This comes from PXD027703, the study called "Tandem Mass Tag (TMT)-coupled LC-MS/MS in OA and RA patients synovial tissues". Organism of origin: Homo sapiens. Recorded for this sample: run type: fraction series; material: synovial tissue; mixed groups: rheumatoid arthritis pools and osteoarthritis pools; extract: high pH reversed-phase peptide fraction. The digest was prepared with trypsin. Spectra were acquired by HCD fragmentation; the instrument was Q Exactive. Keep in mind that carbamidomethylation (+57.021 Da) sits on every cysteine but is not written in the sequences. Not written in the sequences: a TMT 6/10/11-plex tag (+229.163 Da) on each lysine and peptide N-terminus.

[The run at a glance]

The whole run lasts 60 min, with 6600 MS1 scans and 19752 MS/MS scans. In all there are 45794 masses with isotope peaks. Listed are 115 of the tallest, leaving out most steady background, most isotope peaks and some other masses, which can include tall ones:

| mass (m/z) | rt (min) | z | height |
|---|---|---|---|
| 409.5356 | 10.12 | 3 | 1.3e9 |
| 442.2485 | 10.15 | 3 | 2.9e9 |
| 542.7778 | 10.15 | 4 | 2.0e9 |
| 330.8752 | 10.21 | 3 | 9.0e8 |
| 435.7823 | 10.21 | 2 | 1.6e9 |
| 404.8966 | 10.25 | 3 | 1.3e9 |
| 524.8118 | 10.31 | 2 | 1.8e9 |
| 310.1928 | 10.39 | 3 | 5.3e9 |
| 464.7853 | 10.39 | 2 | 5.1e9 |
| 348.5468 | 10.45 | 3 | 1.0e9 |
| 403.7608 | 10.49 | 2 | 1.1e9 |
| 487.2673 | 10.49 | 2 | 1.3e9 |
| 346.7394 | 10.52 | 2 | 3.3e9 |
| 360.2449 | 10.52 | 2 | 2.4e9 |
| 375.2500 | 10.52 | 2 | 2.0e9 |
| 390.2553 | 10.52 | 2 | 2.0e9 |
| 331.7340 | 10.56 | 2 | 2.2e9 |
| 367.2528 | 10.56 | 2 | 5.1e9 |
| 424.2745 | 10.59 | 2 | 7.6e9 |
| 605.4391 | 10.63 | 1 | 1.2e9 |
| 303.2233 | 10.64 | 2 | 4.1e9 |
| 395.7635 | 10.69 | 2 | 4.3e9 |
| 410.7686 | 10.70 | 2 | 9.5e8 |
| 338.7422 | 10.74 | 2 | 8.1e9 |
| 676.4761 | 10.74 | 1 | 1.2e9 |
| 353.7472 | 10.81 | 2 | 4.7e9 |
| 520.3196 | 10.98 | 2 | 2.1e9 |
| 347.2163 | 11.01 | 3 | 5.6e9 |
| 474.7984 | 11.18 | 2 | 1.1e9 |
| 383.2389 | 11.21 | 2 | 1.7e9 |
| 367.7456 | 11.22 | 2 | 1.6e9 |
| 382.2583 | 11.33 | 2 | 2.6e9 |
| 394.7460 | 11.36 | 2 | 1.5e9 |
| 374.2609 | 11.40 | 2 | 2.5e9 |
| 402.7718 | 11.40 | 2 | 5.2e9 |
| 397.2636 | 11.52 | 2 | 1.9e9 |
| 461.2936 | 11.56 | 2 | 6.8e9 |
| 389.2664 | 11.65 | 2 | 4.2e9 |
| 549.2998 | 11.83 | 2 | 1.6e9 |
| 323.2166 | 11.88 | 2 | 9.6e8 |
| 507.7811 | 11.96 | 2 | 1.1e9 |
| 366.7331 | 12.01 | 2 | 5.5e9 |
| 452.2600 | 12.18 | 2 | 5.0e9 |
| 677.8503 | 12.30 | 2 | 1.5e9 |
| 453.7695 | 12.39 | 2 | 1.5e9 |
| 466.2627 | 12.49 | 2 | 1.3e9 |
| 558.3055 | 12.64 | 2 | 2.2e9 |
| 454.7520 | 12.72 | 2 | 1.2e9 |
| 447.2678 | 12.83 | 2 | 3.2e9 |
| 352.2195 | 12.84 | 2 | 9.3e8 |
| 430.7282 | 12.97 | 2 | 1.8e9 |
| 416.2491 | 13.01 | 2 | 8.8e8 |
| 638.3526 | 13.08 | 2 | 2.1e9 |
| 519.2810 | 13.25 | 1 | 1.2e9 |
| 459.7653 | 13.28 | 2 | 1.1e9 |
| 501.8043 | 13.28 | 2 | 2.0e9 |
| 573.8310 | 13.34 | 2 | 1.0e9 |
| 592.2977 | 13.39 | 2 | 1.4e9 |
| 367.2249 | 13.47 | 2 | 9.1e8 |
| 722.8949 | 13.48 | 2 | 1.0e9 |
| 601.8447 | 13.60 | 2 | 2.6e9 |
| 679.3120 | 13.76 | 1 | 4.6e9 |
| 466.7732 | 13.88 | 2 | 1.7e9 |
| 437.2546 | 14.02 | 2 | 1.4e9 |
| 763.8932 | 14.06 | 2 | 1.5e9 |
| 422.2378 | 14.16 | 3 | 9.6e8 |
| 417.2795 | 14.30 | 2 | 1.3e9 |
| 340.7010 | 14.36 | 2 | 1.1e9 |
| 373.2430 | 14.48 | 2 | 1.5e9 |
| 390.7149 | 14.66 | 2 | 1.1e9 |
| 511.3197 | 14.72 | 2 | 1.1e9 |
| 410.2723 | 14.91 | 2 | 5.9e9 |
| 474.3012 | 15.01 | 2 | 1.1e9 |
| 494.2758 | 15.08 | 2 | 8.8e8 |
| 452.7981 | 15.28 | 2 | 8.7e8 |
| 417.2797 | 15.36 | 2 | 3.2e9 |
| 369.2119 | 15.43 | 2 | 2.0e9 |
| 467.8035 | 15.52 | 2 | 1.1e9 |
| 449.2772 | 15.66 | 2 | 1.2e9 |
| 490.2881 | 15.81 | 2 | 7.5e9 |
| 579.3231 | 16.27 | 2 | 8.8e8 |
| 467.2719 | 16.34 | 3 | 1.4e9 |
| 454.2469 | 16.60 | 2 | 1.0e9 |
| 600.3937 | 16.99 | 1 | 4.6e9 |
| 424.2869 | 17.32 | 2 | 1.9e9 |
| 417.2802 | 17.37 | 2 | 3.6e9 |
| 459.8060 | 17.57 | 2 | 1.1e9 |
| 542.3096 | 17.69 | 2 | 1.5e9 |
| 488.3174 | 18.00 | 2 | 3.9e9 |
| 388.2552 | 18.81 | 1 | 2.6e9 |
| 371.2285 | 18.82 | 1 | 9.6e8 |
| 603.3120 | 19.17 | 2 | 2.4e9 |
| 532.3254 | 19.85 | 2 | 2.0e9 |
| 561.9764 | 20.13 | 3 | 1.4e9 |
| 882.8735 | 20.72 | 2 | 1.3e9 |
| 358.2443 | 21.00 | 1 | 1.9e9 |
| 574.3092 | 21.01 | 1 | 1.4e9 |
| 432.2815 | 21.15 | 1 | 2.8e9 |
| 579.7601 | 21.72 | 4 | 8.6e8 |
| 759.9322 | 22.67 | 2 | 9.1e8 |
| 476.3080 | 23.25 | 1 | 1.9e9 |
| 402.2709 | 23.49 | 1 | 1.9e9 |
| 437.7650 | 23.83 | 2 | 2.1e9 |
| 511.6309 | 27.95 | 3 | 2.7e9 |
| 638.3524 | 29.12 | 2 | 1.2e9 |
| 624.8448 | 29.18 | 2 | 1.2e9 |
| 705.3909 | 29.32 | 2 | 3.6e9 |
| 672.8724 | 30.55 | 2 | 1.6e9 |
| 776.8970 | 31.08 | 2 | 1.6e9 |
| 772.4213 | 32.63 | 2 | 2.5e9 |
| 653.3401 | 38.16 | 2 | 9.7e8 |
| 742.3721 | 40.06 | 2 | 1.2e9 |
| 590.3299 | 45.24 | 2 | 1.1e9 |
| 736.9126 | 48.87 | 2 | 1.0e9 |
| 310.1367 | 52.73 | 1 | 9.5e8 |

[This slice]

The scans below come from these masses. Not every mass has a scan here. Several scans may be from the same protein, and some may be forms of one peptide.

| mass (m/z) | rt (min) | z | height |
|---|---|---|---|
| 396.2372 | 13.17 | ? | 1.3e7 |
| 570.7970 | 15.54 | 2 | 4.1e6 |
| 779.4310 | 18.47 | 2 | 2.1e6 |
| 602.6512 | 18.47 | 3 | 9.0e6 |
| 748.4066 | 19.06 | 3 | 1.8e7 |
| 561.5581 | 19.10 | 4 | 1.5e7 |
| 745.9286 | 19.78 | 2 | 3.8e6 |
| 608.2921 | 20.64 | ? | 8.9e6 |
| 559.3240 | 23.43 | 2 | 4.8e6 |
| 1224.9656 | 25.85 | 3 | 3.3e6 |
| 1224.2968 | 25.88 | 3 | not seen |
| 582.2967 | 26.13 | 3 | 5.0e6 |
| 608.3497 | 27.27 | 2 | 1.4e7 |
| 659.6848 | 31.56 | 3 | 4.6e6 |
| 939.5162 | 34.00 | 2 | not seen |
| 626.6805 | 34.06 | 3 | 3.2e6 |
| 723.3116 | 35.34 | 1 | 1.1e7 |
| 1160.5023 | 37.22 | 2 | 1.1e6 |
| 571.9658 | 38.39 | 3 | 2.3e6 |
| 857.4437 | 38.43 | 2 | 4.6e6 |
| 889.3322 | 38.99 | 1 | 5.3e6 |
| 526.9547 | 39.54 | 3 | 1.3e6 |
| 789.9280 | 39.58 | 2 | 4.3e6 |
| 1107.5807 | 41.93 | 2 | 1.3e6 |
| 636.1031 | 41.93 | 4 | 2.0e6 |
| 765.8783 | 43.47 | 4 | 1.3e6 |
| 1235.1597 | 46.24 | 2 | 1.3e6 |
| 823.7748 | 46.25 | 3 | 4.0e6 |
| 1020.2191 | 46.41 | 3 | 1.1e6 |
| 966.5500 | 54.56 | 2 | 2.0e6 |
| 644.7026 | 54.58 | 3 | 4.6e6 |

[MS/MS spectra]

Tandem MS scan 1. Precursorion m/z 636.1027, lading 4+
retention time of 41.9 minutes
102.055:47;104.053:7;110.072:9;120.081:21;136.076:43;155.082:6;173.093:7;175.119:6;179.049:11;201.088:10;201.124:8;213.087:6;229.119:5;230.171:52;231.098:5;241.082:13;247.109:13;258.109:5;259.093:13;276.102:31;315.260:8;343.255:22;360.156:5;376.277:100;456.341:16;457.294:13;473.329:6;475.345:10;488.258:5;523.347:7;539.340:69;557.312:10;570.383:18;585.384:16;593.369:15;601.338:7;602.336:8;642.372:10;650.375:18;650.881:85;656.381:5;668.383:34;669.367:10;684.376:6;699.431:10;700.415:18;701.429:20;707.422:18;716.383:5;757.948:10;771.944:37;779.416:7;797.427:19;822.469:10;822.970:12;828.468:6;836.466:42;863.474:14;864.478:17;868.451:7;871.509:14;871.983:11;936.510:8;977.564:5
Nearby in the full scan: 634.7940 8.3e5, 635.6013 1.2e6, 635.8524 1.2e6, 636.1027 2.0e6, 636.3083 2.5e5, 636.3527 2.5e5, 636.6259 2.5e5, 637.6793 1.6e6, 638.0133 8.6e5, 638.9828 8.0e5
Assignments: y1 +K 376.277 | y2 +Y 539.340 | y3 +E 668.383 | y4 +E 797.427 | b1 +I 343.255 | b2 +L 456.341 | b3 +E 585.384 | b4 +N 699.431 | b5 +E 828.468 | b6^2 +K 593.369 | b7^2 +D 650.881 | b8^2 +L 707.422 | b9^2 +E 771.944 | b10^2 +E 836.466 | b11^2 +A 871.983 | b12^2 +E 936.510 | y3-H2O 650.375 | y4-H2O 779.416 | b7-NH3^2 642.372 | b11-NH3^2 863.474 | a1 315.260 | internal-EA-CO 173.093 | internal-EA 201.088 | internal-DL-CO 201.124 | internal-DL 229.119 | internal-EE-CO 231.098 | internal-EE-H2O 241.082 | internal-EE 259.093 | internal-EKD 602.336 | internal-NEKD 716.383 | immonium E 102.055 | immonium Y 136.076 | whole tag 230.171
Best hit: ILENEKDLEEAEEYK as its M+2 isotope
Posterior probability: 99%

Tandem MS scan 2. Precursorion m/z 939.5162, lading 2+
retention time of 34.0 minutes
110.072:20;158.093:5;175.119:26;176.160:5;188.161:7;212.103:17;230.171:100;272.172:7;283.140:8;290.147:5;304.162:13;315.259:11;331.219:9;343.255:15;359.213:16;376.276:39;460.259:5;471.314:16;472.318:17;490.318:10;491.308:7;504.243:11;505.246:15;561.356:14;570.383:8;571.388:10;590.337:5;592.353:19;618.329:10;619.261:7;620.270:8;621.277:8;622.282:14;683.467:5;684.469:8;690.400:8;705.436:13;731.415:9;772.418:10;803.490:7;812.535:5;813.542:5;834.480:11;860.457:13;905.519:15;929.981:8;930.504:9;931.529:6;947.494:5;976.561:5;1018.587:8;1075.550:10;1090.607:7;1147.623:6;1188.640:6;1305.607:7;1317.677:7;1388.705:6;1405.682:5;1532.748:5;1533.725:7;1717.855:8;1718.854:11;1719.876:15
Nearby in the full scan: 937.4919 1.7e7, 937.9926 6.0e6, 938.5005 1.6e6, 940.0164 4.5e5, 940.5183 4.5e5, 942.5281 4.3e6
Assignments: y1 +K 376.276 | y2 +N 490.318 | y3 +A 561.356 | y4 +E 690.400 | y5 +L 803.490 | y6 +Q 931.529 | y7 +S 1018.587 | y8 +E 1147.623 | b1 +E 359.213 | b2 +T 460.259 | b4 +GT 618.329 | b5 +L 731.415 | b6 +E 860.457 | b7 +S 947.494 | b8 +Q 1075.550 | b9 +L 1188.640 | b10 +E 1317.677 | b11 +A 1388.705 | a1 331.219 | a4 590.337 | precursor-H2O^2 930.504 | whole tag 230.171
Best hit: ETGTLESQLEANK
Posterior probability: 99%

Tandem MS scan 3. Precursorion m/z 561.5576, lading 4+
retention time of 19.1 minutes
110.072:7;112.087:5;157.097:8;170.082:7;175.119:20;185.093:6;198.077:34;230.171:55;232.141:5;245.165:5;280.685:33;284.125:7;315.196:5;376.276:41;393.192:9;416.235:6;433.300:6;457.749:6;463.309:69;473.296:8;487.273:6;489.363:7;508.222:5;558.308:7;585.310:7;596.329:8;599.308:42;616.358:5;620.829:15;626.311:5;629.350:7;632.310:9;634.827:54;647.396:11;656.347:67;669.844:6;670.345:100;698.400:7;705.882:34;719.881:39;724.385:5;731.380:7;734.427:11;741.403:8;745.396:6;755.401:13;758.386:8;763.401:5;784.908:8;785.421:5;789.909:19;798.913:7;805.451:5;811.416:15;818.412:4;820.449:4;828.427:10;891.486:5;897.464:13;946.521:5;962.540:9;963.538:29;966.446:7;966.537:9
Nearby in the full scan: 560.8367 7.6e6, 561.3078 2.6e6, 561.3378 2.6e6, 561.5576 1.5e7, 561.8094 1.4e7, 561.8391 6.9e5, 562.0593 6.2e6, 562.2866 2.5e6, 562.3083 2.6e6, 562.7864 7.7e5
Assignments: y1 +K 376.276 | y2 +S 463.309 | y3^2 +P 280.685 | y4 +S 647.396 | y5 +S 734.427 | b2 +GE 416.235 | b3 +A 487.273 | b4 +A 558.308 | b5 +A 629.350 | b6 +E 758.386 | b7^2 +R 457.749 | b10^2 +PGE 599.308 | b11^2 +A 634.827 | b12^2 +A 670.345 | b13^2 +V 719.881 | b14^2 +A 755.401 | b15^2 +S 798.913 | y4-H2O^2 315.196 | b7-NH3 897.464 | b11-NH3^2 626.311 | b15-H2O^2 789.909 | internal-SP-CO 157.097 | internal-SP 185.093 | internal-PGE 284.125 | immonium R-NH3 112.087 | whole tag 230.171
Best hit: GEAAAERPGEAAVASSPSK
Posterior probability: 99%

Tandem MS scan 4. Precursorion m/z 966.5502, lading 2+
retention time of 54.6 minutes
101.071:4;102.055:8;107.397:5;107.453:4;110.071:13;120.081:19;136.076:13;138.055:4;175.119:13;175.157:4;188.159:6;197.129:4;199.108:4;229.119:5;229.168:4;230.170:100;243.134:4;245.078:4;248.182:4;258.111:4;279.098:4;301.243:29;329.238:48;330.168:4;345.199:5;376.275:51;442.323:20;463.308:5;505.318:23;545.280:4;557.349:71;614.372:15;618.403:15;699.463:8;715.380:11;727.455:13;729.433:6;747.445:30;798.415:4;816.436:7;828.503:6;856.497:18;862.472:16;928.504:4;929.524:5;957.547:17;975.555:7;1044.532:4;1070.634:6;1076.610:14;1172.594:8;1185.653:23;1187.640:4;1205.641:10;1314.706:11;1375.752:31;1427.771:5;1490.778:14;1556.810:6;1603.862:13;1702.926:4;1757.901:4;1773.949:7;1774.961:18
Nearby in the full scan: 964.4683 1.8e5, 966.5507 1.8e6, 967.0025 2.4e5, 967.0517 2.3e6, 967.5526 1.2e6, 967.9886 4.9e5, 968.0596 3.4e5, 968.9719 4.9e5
Assignments: y1 +K 376.275 | y2 +E 505.318 | y3 +L 618.403 | y4 +E 747.445 | y5 +D 862.472 | y6 +L 975.555 | y7 +T 1076.610 | y8 +E 1205.641 | y10 +GL 1375.752 | y11 +D 1490.778 | y12 +I 1603.862 | b1 +V 329.238 | b2 +I 442.323 | b3 +D 557.349 | b4 +G 614.372 | b5 +L 727.455 | b6 +E 856.497 | b7 +T 957.547 | b8 +L 1070.634 | b9 +D 1185.653 | b10 +E 1314.706 | b11 +L 1427.771 | y4-H2O 729.433 | y8-H2O 1187.640 | a1 301.243 | a5 699.463 | a6 828.503 | internal-ID 229.119 | internal-LE 243.134 | internal-DE 245.078 | internal-TLD 330.168 | immonium E 102.055 | whole tag 230.170
Best hit: VIDGLETLDELEK
Posterior probability: 99%

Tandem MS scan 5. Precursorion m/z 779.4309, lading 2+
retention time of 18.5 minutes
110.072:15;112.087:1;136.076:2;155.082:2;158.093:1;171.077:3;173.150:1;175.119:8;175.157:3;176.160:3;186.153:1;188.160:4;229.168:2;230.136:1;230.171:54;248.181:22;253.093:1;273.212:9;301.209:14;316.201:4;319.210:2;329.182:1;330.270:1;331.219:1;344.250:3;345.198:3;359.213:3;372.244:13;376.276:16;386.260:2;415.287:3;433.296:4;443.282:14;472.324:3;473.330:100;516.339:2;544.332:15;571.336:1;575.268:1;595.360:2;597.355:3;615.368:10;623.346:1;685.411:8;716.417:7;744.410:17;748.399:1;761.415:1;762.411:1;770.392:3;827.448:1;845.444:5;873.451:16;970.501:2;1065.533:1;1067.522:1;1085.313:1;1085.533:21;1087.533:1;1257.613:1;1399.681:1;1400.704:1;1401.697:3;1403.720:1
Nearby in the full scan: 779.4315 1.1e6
Assignments: y1 +K 376.276 | y2 +P 473.330 | y4 +PD 685.411 | b1 +A 301.209 | b2 +A 372.244 | b3 +A 443.282 | b4 +T 544.332 | b5 +A 615.368 | b6 +E 744.410 | b7 +E 873.451 | b8 +P 970.501 | b9 +D 1085.533 | b5-H2O 597.355 | b9-H2O 1067.522 | a1 273.212 | a2 344.250 | a3 415.287 | a4 516.339 | a6 716.417 | whole tag 230.171
Best hit: AAATAEEPDPK
Posterior probability: 99%

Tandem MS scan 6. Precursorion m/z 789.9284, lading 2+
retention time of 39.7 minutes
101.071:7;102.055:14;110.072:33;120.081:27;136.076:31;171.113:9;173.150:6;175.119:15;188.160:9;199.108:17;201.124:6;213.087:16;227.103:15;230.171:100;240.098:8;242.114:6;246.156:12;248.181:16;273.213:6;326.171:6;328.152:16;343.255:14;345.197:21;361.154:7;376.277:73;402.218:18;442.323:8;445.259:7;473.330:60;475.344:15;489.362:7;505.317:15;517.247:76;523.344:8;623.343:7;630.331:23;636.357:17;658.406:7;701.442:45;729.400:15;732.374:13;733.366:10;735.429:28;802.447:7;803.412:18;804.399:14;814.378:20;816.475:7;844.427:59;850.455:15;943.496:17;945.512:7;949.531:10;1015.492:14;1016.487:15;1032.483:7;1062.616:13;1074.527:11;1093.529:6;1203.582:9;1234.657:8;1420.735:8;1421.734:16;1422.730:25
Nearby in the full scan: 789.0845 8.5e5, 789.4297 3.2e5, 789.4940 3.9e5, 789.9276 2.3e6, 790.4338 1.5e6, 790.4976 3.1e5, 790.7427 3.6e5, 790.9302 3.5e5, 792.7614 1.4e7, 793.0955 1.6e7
Assignments: y1 +K 376.277 | y2 +E 505.317 | y3 +M 636.357 | y4 +V 735.429 | y5 +D 850.455 | y6 +V 949.531 | y7 +I 1062.616 | y9 +GD 1234.657 | b1 +D 345.197 | b2 +G 402.218 | b3 +D 517.247 | b4 +I 630.331 | b5 +V 729.400 | b6 +D 844.427 | b7 +V 943.496 | b8 +M 1074.527 | b9 +E 1203.582 | immonium E 102.055 | whole tag 230.171
Best hit: DGDIVDVMEK
Posterior probability: 99%

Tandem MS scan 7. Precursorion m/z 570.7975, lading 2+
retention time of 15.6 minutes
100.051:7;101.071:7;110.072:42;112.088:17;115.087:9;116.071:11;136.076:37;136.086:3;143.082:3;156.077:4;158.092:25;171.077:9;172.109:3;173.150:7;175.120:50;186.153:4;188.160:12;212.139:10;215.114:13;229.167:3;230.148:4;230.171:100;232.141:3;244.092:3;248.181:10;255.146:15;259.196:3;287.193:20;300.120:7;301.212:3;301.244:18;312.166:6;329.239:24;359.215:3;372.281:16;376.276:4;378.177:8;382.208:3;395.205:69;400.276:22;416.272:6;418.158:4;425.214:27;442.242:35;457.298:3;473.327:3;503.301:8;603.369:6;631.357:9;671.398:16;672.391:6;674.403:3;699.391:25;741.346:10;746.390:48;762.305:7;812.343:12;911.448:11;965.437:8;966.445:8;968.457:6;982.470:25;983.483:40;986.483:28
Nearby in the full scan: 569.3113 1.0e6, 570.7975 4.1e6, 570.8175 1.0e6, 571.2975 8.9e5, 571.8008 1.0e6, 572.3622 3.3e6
Assignments: y1 +R 175.120 | y2 +G 232.141 | y3 +Y 395.205 | b1 +V 329.239 | b2 +S 416.272 | b3 +S 503.301 | b4 +Q 631.357 | b5 +D 746.390 | y1-NH3 158.092 | y2-NH3 215.114 | y3-NH3 378.177 | a1 301.244 | a4 603.369 | internal-SSQD 418.158 | immonium Q 101.071 | immonium R-NH3 112.088 | immonium Y 136.076 | whole tag 230.171
Best hit: VSSQDYGR
Posterior probability: 99%

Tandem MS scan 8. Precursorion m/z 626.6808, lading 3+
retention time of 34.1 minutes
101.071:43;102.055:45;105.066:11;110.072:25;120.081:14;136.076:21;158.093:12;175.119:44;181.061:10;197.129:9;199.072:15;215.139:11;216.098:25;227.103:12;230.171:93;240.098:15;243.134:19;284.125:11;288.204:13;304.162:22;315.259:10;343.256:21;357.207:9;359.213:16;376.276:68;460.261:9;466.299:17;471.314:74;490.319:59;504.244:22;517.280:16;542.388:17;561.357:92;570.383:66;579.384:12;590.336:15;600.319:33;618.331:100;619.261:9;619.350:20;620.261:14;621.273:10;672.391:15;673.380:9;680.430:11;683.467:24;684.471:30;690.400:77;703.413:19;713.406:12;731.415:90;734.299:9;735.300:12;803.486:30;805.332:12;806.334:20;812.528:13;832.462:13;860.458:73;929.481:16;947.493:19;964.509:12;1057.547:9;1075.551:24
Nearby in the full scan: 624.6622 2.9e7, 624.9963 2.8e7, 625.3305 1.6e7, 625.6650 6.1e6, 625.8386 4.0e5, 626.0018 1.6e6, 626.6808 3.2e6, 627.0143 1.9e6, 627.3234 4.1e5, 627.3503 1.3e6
Same neutral mass as scan 2, at another charge and at about the same time. Recurring here: that scan's b6, b7, b8, y1, y2, y3, y4 and y5.
Assignments: y1 +K 376.276 | y2 +N 490.319 | y3 +A 561.357 | y4 +E 690.400 | y5 +L 803.486 | b1 +E 359.213 | b2 +T 460.261 | b3 +G 517.280 | b4 +T 618.331 | b5 +L 731.415 | b6 +E 860.458 | b7 +S 947.493 | b8 +Q 1075.551 | y4-H2O 672.391 | b4-H2O 600.319 | b5-H2O 713.406 | b7-H2O 929.481 | b8-H2O 1057.547 | a4 590.336 | a6 832.462 | internal-TL-H2O 197.129 | internal-TL 215.139 | internal-SQ 216.098 | internal-LE 243.134 | immonium Q 101.071 | immonium E 102.055 | whole tag 230.171
Best hit: ETGTLESQLEANK
Posterior probability: 99%

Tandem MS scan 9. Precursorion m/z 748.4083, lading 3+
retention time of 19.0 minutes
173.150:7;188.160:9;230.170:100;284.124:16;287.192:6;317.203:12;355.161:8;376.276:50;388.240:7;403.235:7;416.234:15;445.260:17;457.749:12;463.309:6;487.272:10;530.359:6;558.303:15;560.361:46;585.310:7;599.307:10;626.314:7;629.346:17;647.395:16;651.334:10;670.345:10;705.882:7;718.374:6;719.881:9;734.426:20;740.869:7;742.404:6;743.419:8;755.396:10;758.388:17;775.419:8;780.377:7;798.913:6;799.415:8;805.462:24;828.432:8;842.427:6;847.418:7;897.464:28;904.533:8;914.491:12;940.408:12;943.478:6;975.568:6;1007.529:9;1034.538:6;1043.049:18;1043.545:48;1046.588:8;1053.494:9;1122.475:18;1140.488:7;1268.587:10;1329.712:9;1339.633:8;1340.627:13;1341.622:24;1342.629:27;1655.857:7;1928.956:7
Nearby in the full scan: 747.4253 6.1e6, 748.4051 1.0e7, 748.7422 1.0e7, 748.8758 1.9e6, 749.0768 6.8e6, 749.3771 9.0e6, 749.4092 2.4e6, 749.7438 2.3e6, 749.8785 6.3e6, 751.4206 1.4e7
Same neutral mass as scan 3, at another charge and at about the same time. The peaks in common include scan 3's b12^2, b13^2, b14^2, b15^2, y1, y2, y4 and y5.
Assignments: y1 +K 376.276 | y2 +S 463.309 | y3 +P 560.361 | y4 +S 647.395 | y5 +S 734.426 | y6 +A 805.462 | y6^2 403.235 | y7 +V 904.533 | y8 +A 975.568 | y12 1329.712 | y13^2 +R 743.419 | b1 +G 287.192 | b2 +E 416.234 | b3 +A 487.272 | b4 +A 558.303 | b5 +A 629.346 | b6 +E 758.388 | b7 +R 914.491 | b7^2 457.749 | b10^2 +PGE 599.307 | b12^2 +AA 670.345 | b13^2 +V 719.881 | b14^2 +A 755.396 | b15^2 +S 798.913 | b16^2 +S 842.427 | b7-NH3 897.464 | b11-NH3^2 626.314 | a2 388.240 | precursor-H2O^3 742.404 | internal-PGE 284.124 | internal-PGEA 355.161 | whole tag 230.170 | b15^2 iso1 799.415
Best hit: GEAAAERPGEAAVASSPSK
Posterior probability: 99%

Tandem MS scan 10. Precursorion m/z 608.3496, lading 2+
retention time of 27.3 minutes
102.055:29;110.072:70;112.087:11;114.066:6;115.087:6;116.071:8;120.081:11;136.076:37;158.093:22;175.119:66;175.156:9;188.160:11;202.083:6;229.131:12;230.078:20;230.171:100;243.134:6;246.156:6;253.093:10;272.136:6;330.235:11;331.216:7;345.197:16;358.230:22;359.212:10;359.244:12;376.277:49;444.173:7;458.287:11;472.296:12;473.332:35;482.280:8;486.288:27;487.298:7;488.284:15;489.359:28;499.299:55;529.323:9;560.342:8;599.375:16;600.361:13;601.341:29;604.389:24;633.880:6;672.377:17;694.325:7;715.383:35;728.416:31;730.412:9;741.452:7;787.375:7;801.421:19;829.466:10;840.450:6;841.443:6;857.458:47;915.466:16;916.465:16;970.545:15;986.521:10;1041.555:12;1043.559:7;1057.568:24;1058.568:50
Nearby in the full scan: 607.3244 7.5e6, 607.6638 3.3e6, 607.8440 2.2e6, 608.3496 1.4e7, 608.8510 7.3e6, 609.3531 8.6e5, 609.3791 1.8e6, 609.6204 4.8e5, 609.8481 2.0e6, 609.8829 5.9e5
Assignments: y1 +R 175.119 | y2 +A 246.156 | y3 +L 359.244 | y4 +E 488.284 | y6 +LE 730.412 | b1 +Q 358.230 | b2 +Q 486.288 | b3 +L 599.375 | b4 +E 728.416 | b5 +E 857.458 | b6 +L 970.545 | y1-NH3 158.093 | y2-NH3 229.131 | y7-NH3 841.443 | a1 330.235 | a5 829.466 | immonium E 102.055 | immonium R-NH3 112.087 | whole tag 230.171
Best hit: QQLEELAR
Posterior probability: 99%

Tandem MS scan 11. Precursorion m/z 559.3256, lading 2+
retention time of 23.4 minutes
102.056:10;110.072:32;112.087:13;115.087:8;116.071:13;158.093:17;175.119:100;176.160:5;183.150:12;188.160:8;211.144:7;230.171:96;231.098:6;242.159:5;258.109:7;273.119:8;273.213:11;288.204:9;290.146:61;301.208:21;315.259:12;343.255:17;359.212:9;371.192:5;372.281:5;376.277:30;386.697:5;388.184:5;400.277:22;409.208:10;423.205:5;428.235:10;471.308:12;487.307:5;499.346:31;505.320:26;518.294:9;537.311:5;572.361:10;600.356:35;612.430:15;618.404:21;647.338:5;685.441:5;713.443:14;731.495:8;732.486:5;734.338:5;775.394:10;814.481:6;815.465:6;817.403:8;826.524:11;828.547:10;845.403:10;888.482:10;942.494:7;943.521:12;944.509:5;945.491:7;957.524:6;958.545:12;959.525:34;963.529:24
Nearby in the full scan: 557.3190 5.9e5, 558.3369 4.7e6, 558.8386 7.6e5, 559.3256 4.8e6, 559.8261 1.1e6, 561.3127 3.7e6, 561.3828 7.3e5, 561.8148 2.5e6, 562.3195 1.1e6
Assignments: y1 +R 175.119 | y4 +ITE 518.294 | y5 +E 647.338 | y6 +Q 775.394 | b1 +I 343.255 | b2 +Q 471.308 | b3 +E 600.356 | b4 +I 713.443 | b5 +T 814.481 | b6 +E 943.521 | y1-NH3 158.093 | y3-NH3 388.184 | a1 315.259 | a3 572.361 | a4 685.441 | internal-QEI 371.192 | immonium E 102.056 | immonium R-NH3 112.087 | whole tag 230.171
Best hit: IQEITER
Posterior probability: 70%
Alternatives: IQELTER, probability 30%

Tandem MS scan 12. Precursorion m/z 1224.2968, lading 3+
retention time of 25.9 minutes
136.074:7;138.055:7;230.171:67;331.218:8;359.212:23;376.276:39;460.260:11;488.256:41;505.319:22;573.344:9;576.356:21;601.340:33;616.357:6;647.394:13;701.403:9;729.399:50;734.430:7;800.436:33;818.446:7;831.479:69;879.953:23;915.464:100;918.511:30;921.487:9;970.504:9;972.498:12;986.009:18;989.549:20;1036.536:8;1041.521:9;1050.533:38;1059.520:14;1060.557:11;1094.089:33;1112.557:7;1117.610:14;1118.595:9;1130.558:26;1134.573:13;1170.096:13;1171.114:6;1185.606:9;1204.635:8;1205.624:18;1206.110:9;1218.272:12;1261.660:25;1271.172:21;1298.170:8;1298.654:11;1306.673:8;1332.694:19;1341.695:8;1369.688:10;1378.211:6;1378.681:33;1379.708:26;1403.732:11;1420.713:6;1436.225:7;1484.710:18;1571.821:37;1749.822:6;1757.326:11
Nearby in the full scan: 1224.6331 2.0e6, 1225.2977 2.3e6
Assignments: y1 +K 376.276 | y2 +E 505.319 | y3 +A 576.356 | y4 +A 647.394 | y5 +S 734.430 | y6 +P 831.479 | y7 +S 918.511 | y8 +A 989.549 | y10 +GA 1117.610 | y11 +S 1204.635 | y12 +G 1261.660 | y13 +A 1332.694 | y14 +A 1403.732 | y16 +PA 1571.821 | y19^2 +KEE 1094.089 | y23^2 1271.172 | y24^2 +A 1306.673 | y27^2 +N[Deamidated]GS 1436.225 | b1 +E 359.212 | b2 +E 488.256 | b3 +L 601.340 | b4 +Q 729.399 | b5 +A 800.436 | b6 +N[Deamidated] 915.464 | b7 +G 972.498 | b8 +S 1059.520 | b9 +A 1130.558 | b11 +PA 1298.654 | b12 +A 1369.688 | b13 +D 1484.710 | b14^2 +K 921.487 | b15^2 +E 986.009 | b16^2 +E 1050.533 | b18^2 +PA 1134.573 | b19^2 +A 1170.096 | b20^2 +A 1205.624 | b26^2 1420.713 | y24-NH3^2 1298.170 | y25-NH3^2 1341.695 | b9-H2O 1112.557 | a1 331.218 | a2 460.260 | a3 573.344 | a4 701.403 | whole tag 230.171
Best hit: EELQAN[Deamidated]GSAPAADKEEPAAAGSGAASPSAAEK
Posterior probability: 99%

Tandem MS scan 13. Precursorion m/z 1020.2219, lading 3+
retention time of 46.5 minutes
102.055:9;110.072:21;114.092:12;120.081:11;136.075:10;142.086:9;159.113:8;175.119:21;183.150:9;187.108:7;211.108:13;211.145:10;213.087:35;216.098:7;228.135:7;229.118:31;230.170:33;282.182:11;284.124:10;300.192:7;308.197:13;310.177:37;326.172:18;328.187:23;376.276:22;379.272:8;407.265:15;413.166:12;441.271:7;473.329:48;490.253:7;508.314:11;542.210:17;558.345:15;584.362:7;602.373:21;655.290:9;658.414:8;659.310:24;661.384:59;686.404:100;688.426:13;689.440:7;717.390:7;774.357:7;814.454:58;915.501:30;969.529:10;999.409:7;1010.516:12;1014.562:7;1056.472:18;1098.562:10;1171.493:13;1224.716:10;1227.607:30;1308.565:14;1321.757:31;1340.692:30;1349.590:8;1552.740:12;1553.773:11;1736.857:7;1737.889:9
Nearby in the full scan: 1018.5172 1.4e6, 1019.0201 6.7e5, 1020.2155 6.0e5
Assignments: no ion series assigned
Best hit: unidentified
Part of the spectrum fits: GTGLQPGEEELPDIAPPLVTPDEPK (3+), giving y1 376.276 | y2 473.329 | b4 558.345 | y3 602.373 | b5 686.404 | y5 814.454 | y6 915.501 | y7 1014.562 | b9 1098.562 | b10 1227.607 | y10 1321.757 | b11 1340.692

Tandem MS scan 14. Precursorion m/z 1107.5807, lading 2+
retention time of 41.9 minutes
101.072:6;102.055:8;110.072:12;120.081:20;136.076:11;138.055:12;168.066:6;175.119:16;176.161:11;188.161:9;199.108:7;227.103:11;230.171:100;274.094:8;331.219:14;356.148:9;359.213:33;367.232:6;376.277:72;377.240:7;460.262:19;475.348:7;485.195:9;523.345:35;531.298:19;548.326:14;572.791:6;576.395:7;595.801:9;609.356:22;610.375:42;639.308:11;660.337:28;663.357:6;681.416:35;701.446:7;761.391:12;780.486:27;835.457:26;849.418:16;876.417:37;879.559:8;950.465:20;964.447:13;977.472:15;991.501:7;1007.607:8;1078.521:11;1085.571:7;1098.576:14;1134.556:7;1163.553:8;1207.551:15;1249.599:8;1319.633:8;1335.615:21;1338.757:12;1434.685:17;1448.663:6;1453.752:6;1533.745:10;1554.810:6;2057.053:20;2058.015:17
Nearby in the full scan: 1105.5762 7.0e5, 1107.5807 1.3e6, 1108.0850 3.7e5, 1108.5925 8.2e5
Assignments: y1 +K 376.277 | y2 +F 523.345 | y3 +S 610.375 | y4 +A 681.416 | y5 +V 780.486 | y6 +V 879.559 | y7 +Q 1007.607 | y10 +TTE 1338.757 | y11 +D 1453.752 | y12 +T 1554.810 | b1 +E 359.213 | b2 +T 460.262 | b3 +A 531.298 | b4 +E 660.337 | b5 +T 761.391 | b6 +D 876.417 | b7 +T 977.472 | b8 +T 1078.521 | b9 +E 1207.551 | b10 +Q 1335.615 | b11 +V 1434.685 | b12 +V 1533.745 | a1 331.219 | precursor-H2O^2 1098.576 | immonium Q 101.072 | immonium E 102.055 | immonium F 120.081 | whole tag 230.171
Best hit: ETAETDTTEQVVASFK
Posterior probability: 99%

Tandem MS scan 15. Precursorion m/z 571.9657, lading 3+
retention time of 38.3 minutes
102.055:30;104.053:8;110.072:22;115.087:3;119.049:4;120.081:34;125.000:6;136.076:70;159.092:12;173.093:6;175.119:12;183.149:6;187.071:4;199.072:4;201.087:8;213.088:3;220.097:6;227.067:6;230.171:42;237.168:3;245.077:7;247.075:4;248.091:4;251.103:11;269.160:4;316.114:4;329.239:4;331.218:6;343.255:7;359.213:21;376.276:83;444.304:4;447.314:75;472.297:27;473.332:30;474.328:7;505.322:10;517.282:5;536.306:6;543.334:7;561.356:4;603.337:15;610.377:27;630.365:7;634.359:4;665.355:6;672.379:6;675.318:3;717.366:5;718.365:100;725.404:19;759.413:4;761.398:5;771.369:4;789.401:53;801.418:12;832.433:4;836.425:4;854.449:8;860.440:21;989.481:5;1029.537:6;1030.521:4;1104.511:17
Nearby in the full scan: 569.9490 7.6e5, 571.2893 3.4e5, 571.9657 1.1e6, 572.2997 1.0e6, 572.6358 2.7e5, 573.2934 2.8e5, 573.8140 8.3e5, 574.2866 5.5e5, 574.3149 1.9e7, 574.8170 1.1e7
Assignments: y1 +K 376.276 | y2 +A 447.314 | y3 +Y 610.377 | y4 +D 725.404 | y5 +E 854.449 | b1 +E 359.213 | b2 +I 472.297 | b3 +M 603.337 | b4 +D 718.365 | b5 +A 789.401 | b6 +A 860.440 | b7 +E 989.481 | b8 +D 1104.511 | a1 331.218 | a2 444.304 | internal-AE-CO 173.093 | internal-DA 187.071 | internal-AE 201.087 | internal-ED-H2O 227.067 | internal-ED 245.077 | internal-MD 247.075 | internal-AED 316.114 | immonium E 102.055 | immonium M 104.053 | immonium Y 136.076 | whole tag 230.171
Best hit: EIMDAAEDYAK
Posterior probability: 99%

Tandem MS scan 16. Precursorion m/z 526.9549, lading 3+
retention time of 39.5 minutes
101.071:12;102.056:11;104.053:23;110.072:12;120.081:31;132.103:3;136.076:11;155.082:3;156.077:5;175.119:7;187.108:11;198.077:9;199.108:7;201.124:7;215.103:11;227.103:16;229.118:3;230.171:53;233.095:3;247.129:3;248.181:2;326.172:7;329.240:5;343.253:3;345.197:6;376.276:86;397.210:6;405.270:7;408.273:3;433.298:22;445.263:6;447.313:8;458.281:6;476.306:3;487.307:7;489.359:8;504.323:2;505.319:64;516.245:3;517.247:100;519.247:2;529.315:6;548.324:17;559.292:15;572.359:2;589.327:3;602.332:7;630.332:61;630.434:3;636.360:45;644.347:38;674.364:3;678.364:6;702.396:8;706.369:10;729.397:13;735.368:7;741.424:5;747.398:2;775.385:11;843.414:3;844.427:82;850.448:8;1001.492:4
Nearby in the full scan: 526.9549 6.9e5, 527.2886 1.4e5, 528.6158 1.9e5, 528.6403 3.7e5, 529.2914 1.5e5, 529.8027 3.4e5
Same neutral mass as scan 6, at another charge and at about the same time. Recurring here: that scan's b3, b4, b5, b6, y1, y2, y3 and y5.
Assignments: y1 +K 376.276 | y2 +E 505.319 | y3 +M 636.360 | y5 +DV 850.448 | y8^2 +DIV 589.327 | b1 +D 345.197 | b3 +GD 517.247 | b4 +I 630.332 | b5 +V 729.397 | b6 +D 844.427 | y2-H2O 487.307 | a4 602.332 | internal-VD-CO 187.108 | internal-DI-CO 201.124 | internal-VD 215.103 | internal-DI 229.118 | immonium E 102.056 | immonium M 104.053 | whole tag 230.171
Best hit: DGDIVDVMEK
Posterior probability: 99%

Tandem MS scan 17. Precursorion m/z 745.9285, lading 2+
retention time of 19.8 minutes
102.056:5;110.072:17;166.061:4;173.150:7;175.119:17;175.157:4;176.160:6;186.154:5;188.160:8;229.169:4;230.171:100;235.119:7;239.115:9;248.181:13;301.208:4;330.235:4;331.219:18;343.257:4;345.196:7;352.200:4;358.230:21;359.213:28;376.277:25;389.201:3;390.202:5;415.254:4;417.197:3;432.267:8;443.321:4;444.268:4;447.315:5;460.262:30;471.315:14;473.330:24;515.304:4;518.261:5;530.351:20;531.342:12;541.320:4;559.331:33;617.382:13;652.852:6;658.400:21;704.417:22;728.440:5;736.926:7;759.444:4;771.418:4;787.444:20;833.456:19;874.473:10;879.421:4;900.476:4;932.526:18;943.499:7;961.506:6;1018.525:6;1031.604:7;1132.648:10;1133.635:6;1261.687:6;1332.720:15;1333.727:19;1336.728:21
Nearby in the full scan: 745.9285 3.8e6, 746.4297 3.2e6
Assignments: y1 +K 376.277 | y2 +P 473.330 | y3 +G 530.351 | y4 +S 617.382 | y5 +S 704.417 | y6 +E 833.456 | y7 +V 932.526 | y8 +V 1031.604 | y9 +T 1132.648 | b1 +E 359.213 | b2 +T 460.262 | b3 +V 559.331 | b4 +V 658.400 | b5 +E 787.444 | b6 +S 874.473 | b7 +S 961.506 | b8 +G 1018.525 | b3-H2O 541.320 | b7-H2O 943.499 | a1 331.219 | a2 432.267 | a5 759.444 | precursor-H2O^2 736.926 | immonium E 102.056 | whole tag 230.171
Best hit: ETVVESSGPK
Posterior probability: 99%

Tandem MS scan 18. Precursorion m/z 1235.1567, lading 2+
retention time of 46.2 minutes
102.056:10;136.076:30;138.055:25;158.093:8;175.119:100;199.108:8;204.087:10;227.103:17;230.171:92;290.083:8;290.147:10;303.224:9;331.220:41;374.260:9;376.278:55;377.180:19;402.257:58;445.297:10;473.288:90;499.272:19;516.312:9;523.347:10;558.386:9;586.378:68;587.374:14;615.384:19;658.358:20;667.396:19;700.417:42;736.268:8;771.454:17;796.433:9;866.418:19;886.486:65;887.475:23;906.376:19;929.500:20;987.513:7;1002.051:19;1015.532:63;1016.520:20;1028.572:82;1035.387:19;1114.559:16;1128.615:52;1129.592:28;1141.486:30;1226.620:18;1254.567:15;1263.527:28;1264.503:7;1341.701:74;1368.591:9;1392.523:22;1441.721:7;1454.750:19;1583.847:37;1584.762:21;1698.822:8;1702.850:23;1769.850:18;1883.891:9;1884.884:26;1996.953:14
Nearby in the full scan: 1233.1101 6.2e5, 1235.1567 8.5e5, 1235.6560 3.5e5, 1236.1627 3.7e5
Assignments: y1 +R 175.119 | y2 +D 290.147 | y4 +LL 516.312 | y5 +V 615.384 | y9 929.500 | y10 +V 1028.572 | y13 +PTD 1341.701 | y15 +EL 1583.847 | b1 +T 331.220 | b2 +A 402.257 | b3 +A 473.288 | b4 +I 586.378 | b5 +N 700.417 | b6 +A 771.454 | b7 +D 886.486 | b8 +E 1015.532 | b9 +L 1128.615 | b12 +PTD 1441.721 | y1-NH3 158.093 | a1 303.224 | a2 374.260 | a3 445.297 | a4 558.386 | precursor-NH3^2 1226.620 | internal-PT 199.108 | immonium E 102.056 | whole tag 230.171
Best hit: TAAINADELPTDVAGGEVLLDR
Posterior probability: 99%

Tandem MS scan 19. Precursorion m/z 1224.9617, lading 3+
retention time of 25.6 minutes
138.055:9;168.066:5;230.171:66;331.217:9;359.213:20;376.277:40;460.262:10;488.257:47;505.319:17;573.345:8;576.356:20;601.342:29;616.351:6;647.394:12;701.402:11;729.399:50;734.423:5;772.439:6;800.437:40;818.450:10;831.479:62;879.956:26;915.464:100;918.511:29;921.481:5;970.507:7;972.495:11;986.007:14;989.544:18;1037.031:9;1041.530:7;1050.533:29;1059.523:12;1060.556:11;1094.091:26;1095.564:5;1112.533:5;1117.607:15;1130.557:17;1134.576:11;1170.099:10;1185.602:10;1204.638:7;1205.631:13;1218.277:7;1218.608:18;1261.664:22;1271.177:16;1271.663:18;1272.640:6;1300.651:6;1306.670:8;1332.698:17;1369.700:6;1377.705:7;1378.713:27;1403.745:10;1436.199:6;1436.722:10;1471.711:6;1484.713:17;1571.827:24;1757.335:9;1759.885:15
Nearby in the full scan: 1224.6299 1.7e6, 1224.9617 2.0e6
Assignments: y1 +K 376.277 | y2 +E 505.319 | y3 +A 576.356 | y4 +A 647.394 | y5 +S 734.423 | y6 +P 831.479 | y7 +S 918.511 | y8 +A 989.544 | y10 +GA 1117.607 | y11 +S 1204.638 | y12 +G 1261.664 | y13 +A 1332.698 | y14 +A 1403.745 | y16 +PA 1571.827 | y19^2 +KEE 1094.091 | y23^2 1271.177 | y24^2 +A 1306.670 | y26^2 +GS 1378.713 | b1 +E 359.213 | b2 +E 488.257 | b3 +L 601.342 | b4 +Q 729.399 | b5 +A 800.437 | b6 +N[Deamidated] 915.464 | b7 +G 972.495 | b8 +S 1059.523 | b9 +A 1130.557 | b13 1484.713 | b14^2 +K 921.481 | b15^2 +E 986.007 | b16^2 +E 1050.533 | b18^2 +PA 1134.576 | b19^2 +A 1170.099 | b9-H2O 1112.533 | b16-H2O^2 1041.530 | a1 331.217 | a2 460.262 | a3 573.345 | a4 701.402 | a5 772.439 | precursor-NH3^3 1218.608 | internal-KEE 616.351 | whole tag 230.171 | y11 iso1 1205.631
Best hit: EELQAN[Deamidated]GSAPAADKEEPAAAGSGAASPSAAEK as its M+2 isotope
Posterior probability: 90%

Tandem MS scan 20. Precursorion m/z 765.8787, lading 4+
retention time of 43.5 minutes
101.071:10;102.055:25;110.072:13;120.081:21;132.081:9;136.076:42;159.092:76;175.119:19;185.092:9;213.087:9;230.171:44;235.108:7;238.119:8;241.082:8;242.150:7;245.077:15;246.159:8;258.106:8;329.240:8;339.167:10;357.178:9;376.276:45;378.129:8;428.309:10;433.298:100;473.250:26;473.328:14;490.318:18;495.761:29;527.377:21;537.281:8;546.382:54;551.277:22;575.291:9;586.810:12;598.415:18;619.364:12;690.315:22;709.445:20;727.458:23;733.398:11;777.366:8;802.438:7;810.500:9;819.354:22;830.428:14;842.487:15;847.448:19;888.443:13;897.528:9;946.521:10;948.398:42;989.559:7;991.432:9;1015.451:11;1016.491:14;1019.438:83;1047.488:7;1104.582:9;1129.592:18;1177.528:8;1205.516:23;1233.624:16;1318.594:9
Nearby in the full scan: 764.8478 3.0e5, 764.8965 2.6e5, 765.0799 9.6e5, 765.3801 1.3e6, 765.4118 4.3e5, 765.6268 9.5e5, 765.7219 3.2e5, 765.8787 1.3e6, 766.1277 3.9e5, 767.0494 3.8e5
Assignments: y1 +K 376.276 | y2 +G 433.298 | y3 +L 546.382 | y4 +Y 709.445 | y5 +T 810.500 | y6 +S 897.528 | b3 +DTE 575.291 | b4 +D 690.315 | b5 +E 819.354 | b6 +E 948.398 | b7 +A 1019.438 | b8 +W 1205.516 | b9 +I 1318.594 | y12-H2O^2 733.398 | a8 1177.528 | internal-PS 185.092 | internal-IQ 242.150 | internal-ED 245.077 | internal-PSAT 357.178 | immonium Q 101.071 | immonium E 102.055 | immonium Y 136.076 | immonium W 159.092 | whole tag 230.171
Best hit: DTEDEEAWIQETEPSATSTYLGK as its M+2 isotope
Posterior probability: 98%

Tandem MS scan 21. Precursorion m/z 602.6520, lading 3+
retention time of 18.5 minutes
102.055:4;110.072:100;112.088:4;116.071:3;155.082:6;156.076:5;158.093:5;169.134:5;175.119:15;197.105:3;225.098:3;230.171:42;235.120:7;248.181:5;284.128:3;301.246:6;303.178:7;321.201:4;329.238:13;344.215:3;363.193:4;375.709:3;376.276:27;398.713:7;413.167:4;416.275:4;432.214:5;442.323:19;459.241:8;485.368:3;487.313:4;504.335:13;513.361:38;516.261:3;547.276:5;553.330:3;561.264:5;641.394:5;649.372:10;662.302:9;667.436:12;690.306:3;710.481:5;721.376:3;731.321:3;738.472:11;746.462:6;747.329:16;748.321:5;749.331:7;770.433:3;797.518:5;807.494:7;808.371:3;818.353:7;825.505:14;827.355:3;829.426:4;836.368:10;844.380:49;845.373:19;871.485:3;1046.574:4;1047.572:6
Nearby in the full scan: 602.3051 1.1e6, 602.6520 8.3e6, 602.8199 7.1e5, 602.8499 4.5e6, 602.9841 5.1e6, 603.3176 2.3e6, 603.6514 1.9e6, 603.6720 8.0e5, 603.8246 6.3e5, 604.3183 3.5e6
Assignments: y1 +R 175.119 | y3 +GA 303.178 | y5 +EE 561.264 | y6 +E 690.306 | y7 +G 747.329 | y8 +P 844.380 | b1 +V 329.238 | b2 +L 442.323 | b3 +A 513.361 | b5 +PG 667.436 | b6 +A 738.472 | b7 +S 825.505 | y1-NH3 158.093 | y8-NH3 827.355 | b7-H2O 807.494 | a1 301.246 | a3 485.368 | a6 710.481 | internal-PG 155.082 | internal-SH-CO 197.105 | internal-SH 225.098 | internal-HP 235.120 | internal-PGEE 413.167 | immonium E 102.055 | immonium H 110.072 | immonium R-NH3 112.088 | whole tag 230.171
Best hit: VLAPGASHPGEEEGAR
Posterior probability: 99%

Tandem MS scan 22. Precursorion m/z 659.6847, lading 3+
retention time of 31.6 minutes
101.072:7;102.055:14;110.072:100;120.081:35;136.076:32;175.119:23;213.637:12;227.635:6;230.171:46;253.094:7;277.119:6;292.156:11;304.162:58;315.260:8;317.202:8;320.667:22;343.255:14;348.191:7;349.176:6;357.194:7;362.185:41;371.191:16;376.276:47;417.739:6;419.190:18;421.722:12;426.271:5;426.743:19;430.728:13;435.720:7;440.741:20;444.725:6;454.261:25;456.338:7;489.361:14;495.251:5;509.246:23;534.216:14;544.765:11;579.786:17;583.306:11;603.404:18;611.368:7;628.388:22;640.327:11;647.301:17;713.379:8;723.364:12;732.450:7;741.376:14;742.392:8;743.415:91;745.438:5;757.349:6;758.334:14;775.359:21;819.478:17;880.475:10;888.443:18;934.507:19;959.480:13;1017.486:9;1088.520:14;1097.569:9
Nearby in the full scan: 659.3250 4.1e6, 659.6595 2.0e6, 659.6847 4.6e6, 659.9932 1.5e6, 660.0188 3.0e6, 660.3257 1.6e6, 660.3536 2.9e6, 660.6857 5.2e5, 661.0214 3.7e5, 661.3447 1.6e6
Assignments: y1 +K 376.276 | y2 +I 489.361 | y3 +N 603.404 | y4 +E 732.450 | y5 +S 819.478 | y6 +D 934.507 | y7 +Y 1097.569 | b1 +L 343.255 | b2 +I 456.338 | b4 +GD 628.388 | b5 +D 743.415 | b6 +H 880.475 | b6^2 440.741 | b8^2 +YD 579.786 | a1 315.260 | immonium E 102.055 | immonium H 110.072 | immonium Y 136.076 | whole tag 230.171
Best hit: LIGDDHYDSENIK
Posterior probability: 99%

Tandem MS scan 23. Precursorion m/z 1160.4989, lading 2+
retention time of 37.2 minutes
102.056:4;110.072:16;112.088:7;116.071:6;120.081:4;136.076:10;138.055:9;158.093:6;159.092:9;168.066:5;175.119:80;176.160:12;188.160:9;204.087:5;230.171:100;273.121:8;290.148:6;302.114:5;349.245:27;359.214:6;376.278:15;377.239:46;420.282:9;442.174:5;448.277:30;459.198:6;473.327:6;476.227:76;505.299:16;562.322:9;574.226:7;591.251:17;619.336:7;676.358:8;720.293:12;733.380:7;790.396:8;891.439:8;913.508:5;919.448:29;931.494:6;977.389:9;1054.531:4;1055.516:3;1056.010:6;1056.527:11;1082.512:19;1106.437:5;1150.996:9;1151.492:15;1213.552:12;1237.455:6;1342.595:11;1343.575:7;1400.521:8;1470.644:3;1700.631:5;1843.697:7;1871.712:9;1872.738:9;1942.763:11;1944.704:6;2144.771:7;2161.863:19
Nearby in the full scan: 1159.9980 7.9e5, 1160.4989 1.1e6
Assignments: y1 +R 175.119 | y2 +D 290.148 | y3 +W 476.227 | y4 +D 591.251 | y5 +E 720.293 | y7 +QE 977.389 | y8 +E 1106.437 | y9 +M 1237.455 | y10 +Y 1400.521 | y14 1700.631 | y17 +GGG 1871.712 | y18 +A 1942.763 | b1 +F 377.239 | b2 +A 448.277 | b3 +G 505.299 | b4 +G 562.322 | b5 +G 619.336 | b6 +G 676.358 | b7 +G 733.380 | b8 +G 790.396 | b9 +E 919.448 | b10 +Y 1082.512 | b11 +M 1213.552 | b12 +E 1342.595 | b13 +Q 1470.644 | y1-NH3 158.093 | y2-NH3 273.121 | y3-NH3 459.198 | y4-NH3 574.226 | a1 349.245 | a2 420.282 | precursor-H2O^2 1150.996 | precursor-NH3^2 1151.492 | internal-DW 302.114 | immonium E 102.056 | immonium R-NH3 112.088 | immonium F 120.081 | immonium Y 136.076 | immonium W 159.092 | whole tag 230.171
Best hit: FAGGGGGGEYMEQEEDWDR as its M+1 isotope
Posterior probability: 99%

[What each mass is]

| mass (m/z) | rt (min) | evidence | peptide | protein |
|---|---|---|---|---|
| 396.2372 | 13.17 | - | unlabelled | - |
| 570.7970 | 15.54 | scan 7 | VSSQDYGR | SPTA1 |
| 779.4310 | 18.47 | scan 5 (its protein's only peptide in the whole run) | AAATAEEPDPK | NAP1L4 (rests on one peptide) |
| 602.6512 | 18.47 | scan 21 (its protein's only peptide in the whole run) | VLAPGASHPGEEEGAR | RAB11FIP5 (rests on one peptide) |
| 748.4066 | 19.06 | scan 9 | GEAAAERPGEAAVASSPSK | MARCKS |
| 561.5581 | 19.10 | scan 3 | GEAAAERPGEAAVASSPSK | MARCKS |
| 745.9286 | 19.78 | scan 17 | ETVVESSGPK | SPTA1 |
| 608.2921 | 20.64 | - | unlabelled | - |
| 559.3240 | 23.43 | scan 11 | IQEITER (I or L uncertain) | SPTA1 (or a close relative) |
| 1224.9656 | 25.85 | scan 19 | EELQAN[Deamidated]GSAPAADKEEPAAAGSGAASPSAAEK as its M+2 isotope | MARCKS |
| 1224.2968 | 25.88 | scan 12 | EELQAN[Deamidated]GSAPAADKEEPAAAGSGAASPSAAEK | MARCKS |
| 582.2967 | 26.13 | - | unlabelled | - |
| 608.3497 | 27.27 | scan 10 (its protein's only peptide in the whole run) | QQLEELAR | GSS (rests on one peptide) |
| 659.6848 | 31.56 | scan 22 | LIGDDHYDSENIK | SPTA1 |
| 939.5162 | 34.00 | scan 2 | ETGTLESQLEANK | SPTA1 |
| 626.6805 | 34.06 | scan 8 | ETGTLESQLEANK | SPTA1 |
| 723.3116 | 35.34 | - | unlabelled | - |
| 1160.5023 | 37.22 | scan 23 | FAGGGGGGEYMEQEEDWDR as its M+1 isotope | ACTN3 |
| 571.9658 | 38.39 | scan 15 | EIMDAAEDYAK | DARS1 |
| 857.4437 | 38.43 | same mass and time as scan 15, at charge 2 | EIMDAAEDYAK | DARS1 |
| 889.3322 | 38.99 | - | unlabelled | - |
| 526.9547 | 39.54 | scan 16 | DGDIVDVMEK | SORBS1 |
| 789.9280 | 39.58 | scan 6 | DGDIVDVMEK | SORBS1 |
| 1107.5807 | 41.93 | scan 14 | ETAETDTTEQVVASFK | ACTN3 |
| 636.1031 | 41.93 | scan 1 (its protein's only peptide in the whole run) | ILENEKDLEEAEEYK as its M+2 isotope | TBCA (rests on one peptide) |
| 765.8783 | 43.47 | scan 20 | DTEDEEAWIQETEPSATSTYLGK as its M+2 isotope | SPTA1 |
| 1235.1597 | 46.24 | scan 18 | TAAINADELPTDVAGGEVLLDR | SPTA1 |
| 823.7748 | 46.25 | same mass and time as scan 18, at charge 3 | TAAINADELPTDVAGGEVLLDR | SPTA1 |
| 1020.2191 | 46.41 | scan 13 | unlabelled | - |
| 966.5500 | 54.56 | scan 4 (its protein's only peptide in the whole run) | VIDGLETLDELEK | PPIL3 (rests on one peptide) |
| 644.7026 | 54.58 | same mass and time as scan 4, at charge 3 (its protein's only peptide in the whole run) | VIDGLETLDELEK | PPIL3 (rests on one peptide) |

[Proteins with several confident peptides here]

- Scans 2, 7, 8, 11, 17, 18, 20 and 22: 7 peptides of Spectrin alpha chain, erythrocytic 1 (SPTA1, P02549). These scans cover residues 7-16, 390-411, 542-554, 801-823, 849-855, 1736-1743 and 2188-2200 of its 2419 residues. 1 of the peptides could also come from a close relative.
- Scans 3, 9, 12 and 19: 2 peptides of Myristoylated alanine-rich C-kinase substrate (MARCKS, P29966). These scans cover residues 12-30 and 56-87 of its 332 residues.
- Scans 14 and 23: 2 peptides of Alpha-actinin-3 (ACTN3, Q08043). These scans cover residues 17-35 and 828-843 of its 901 residues.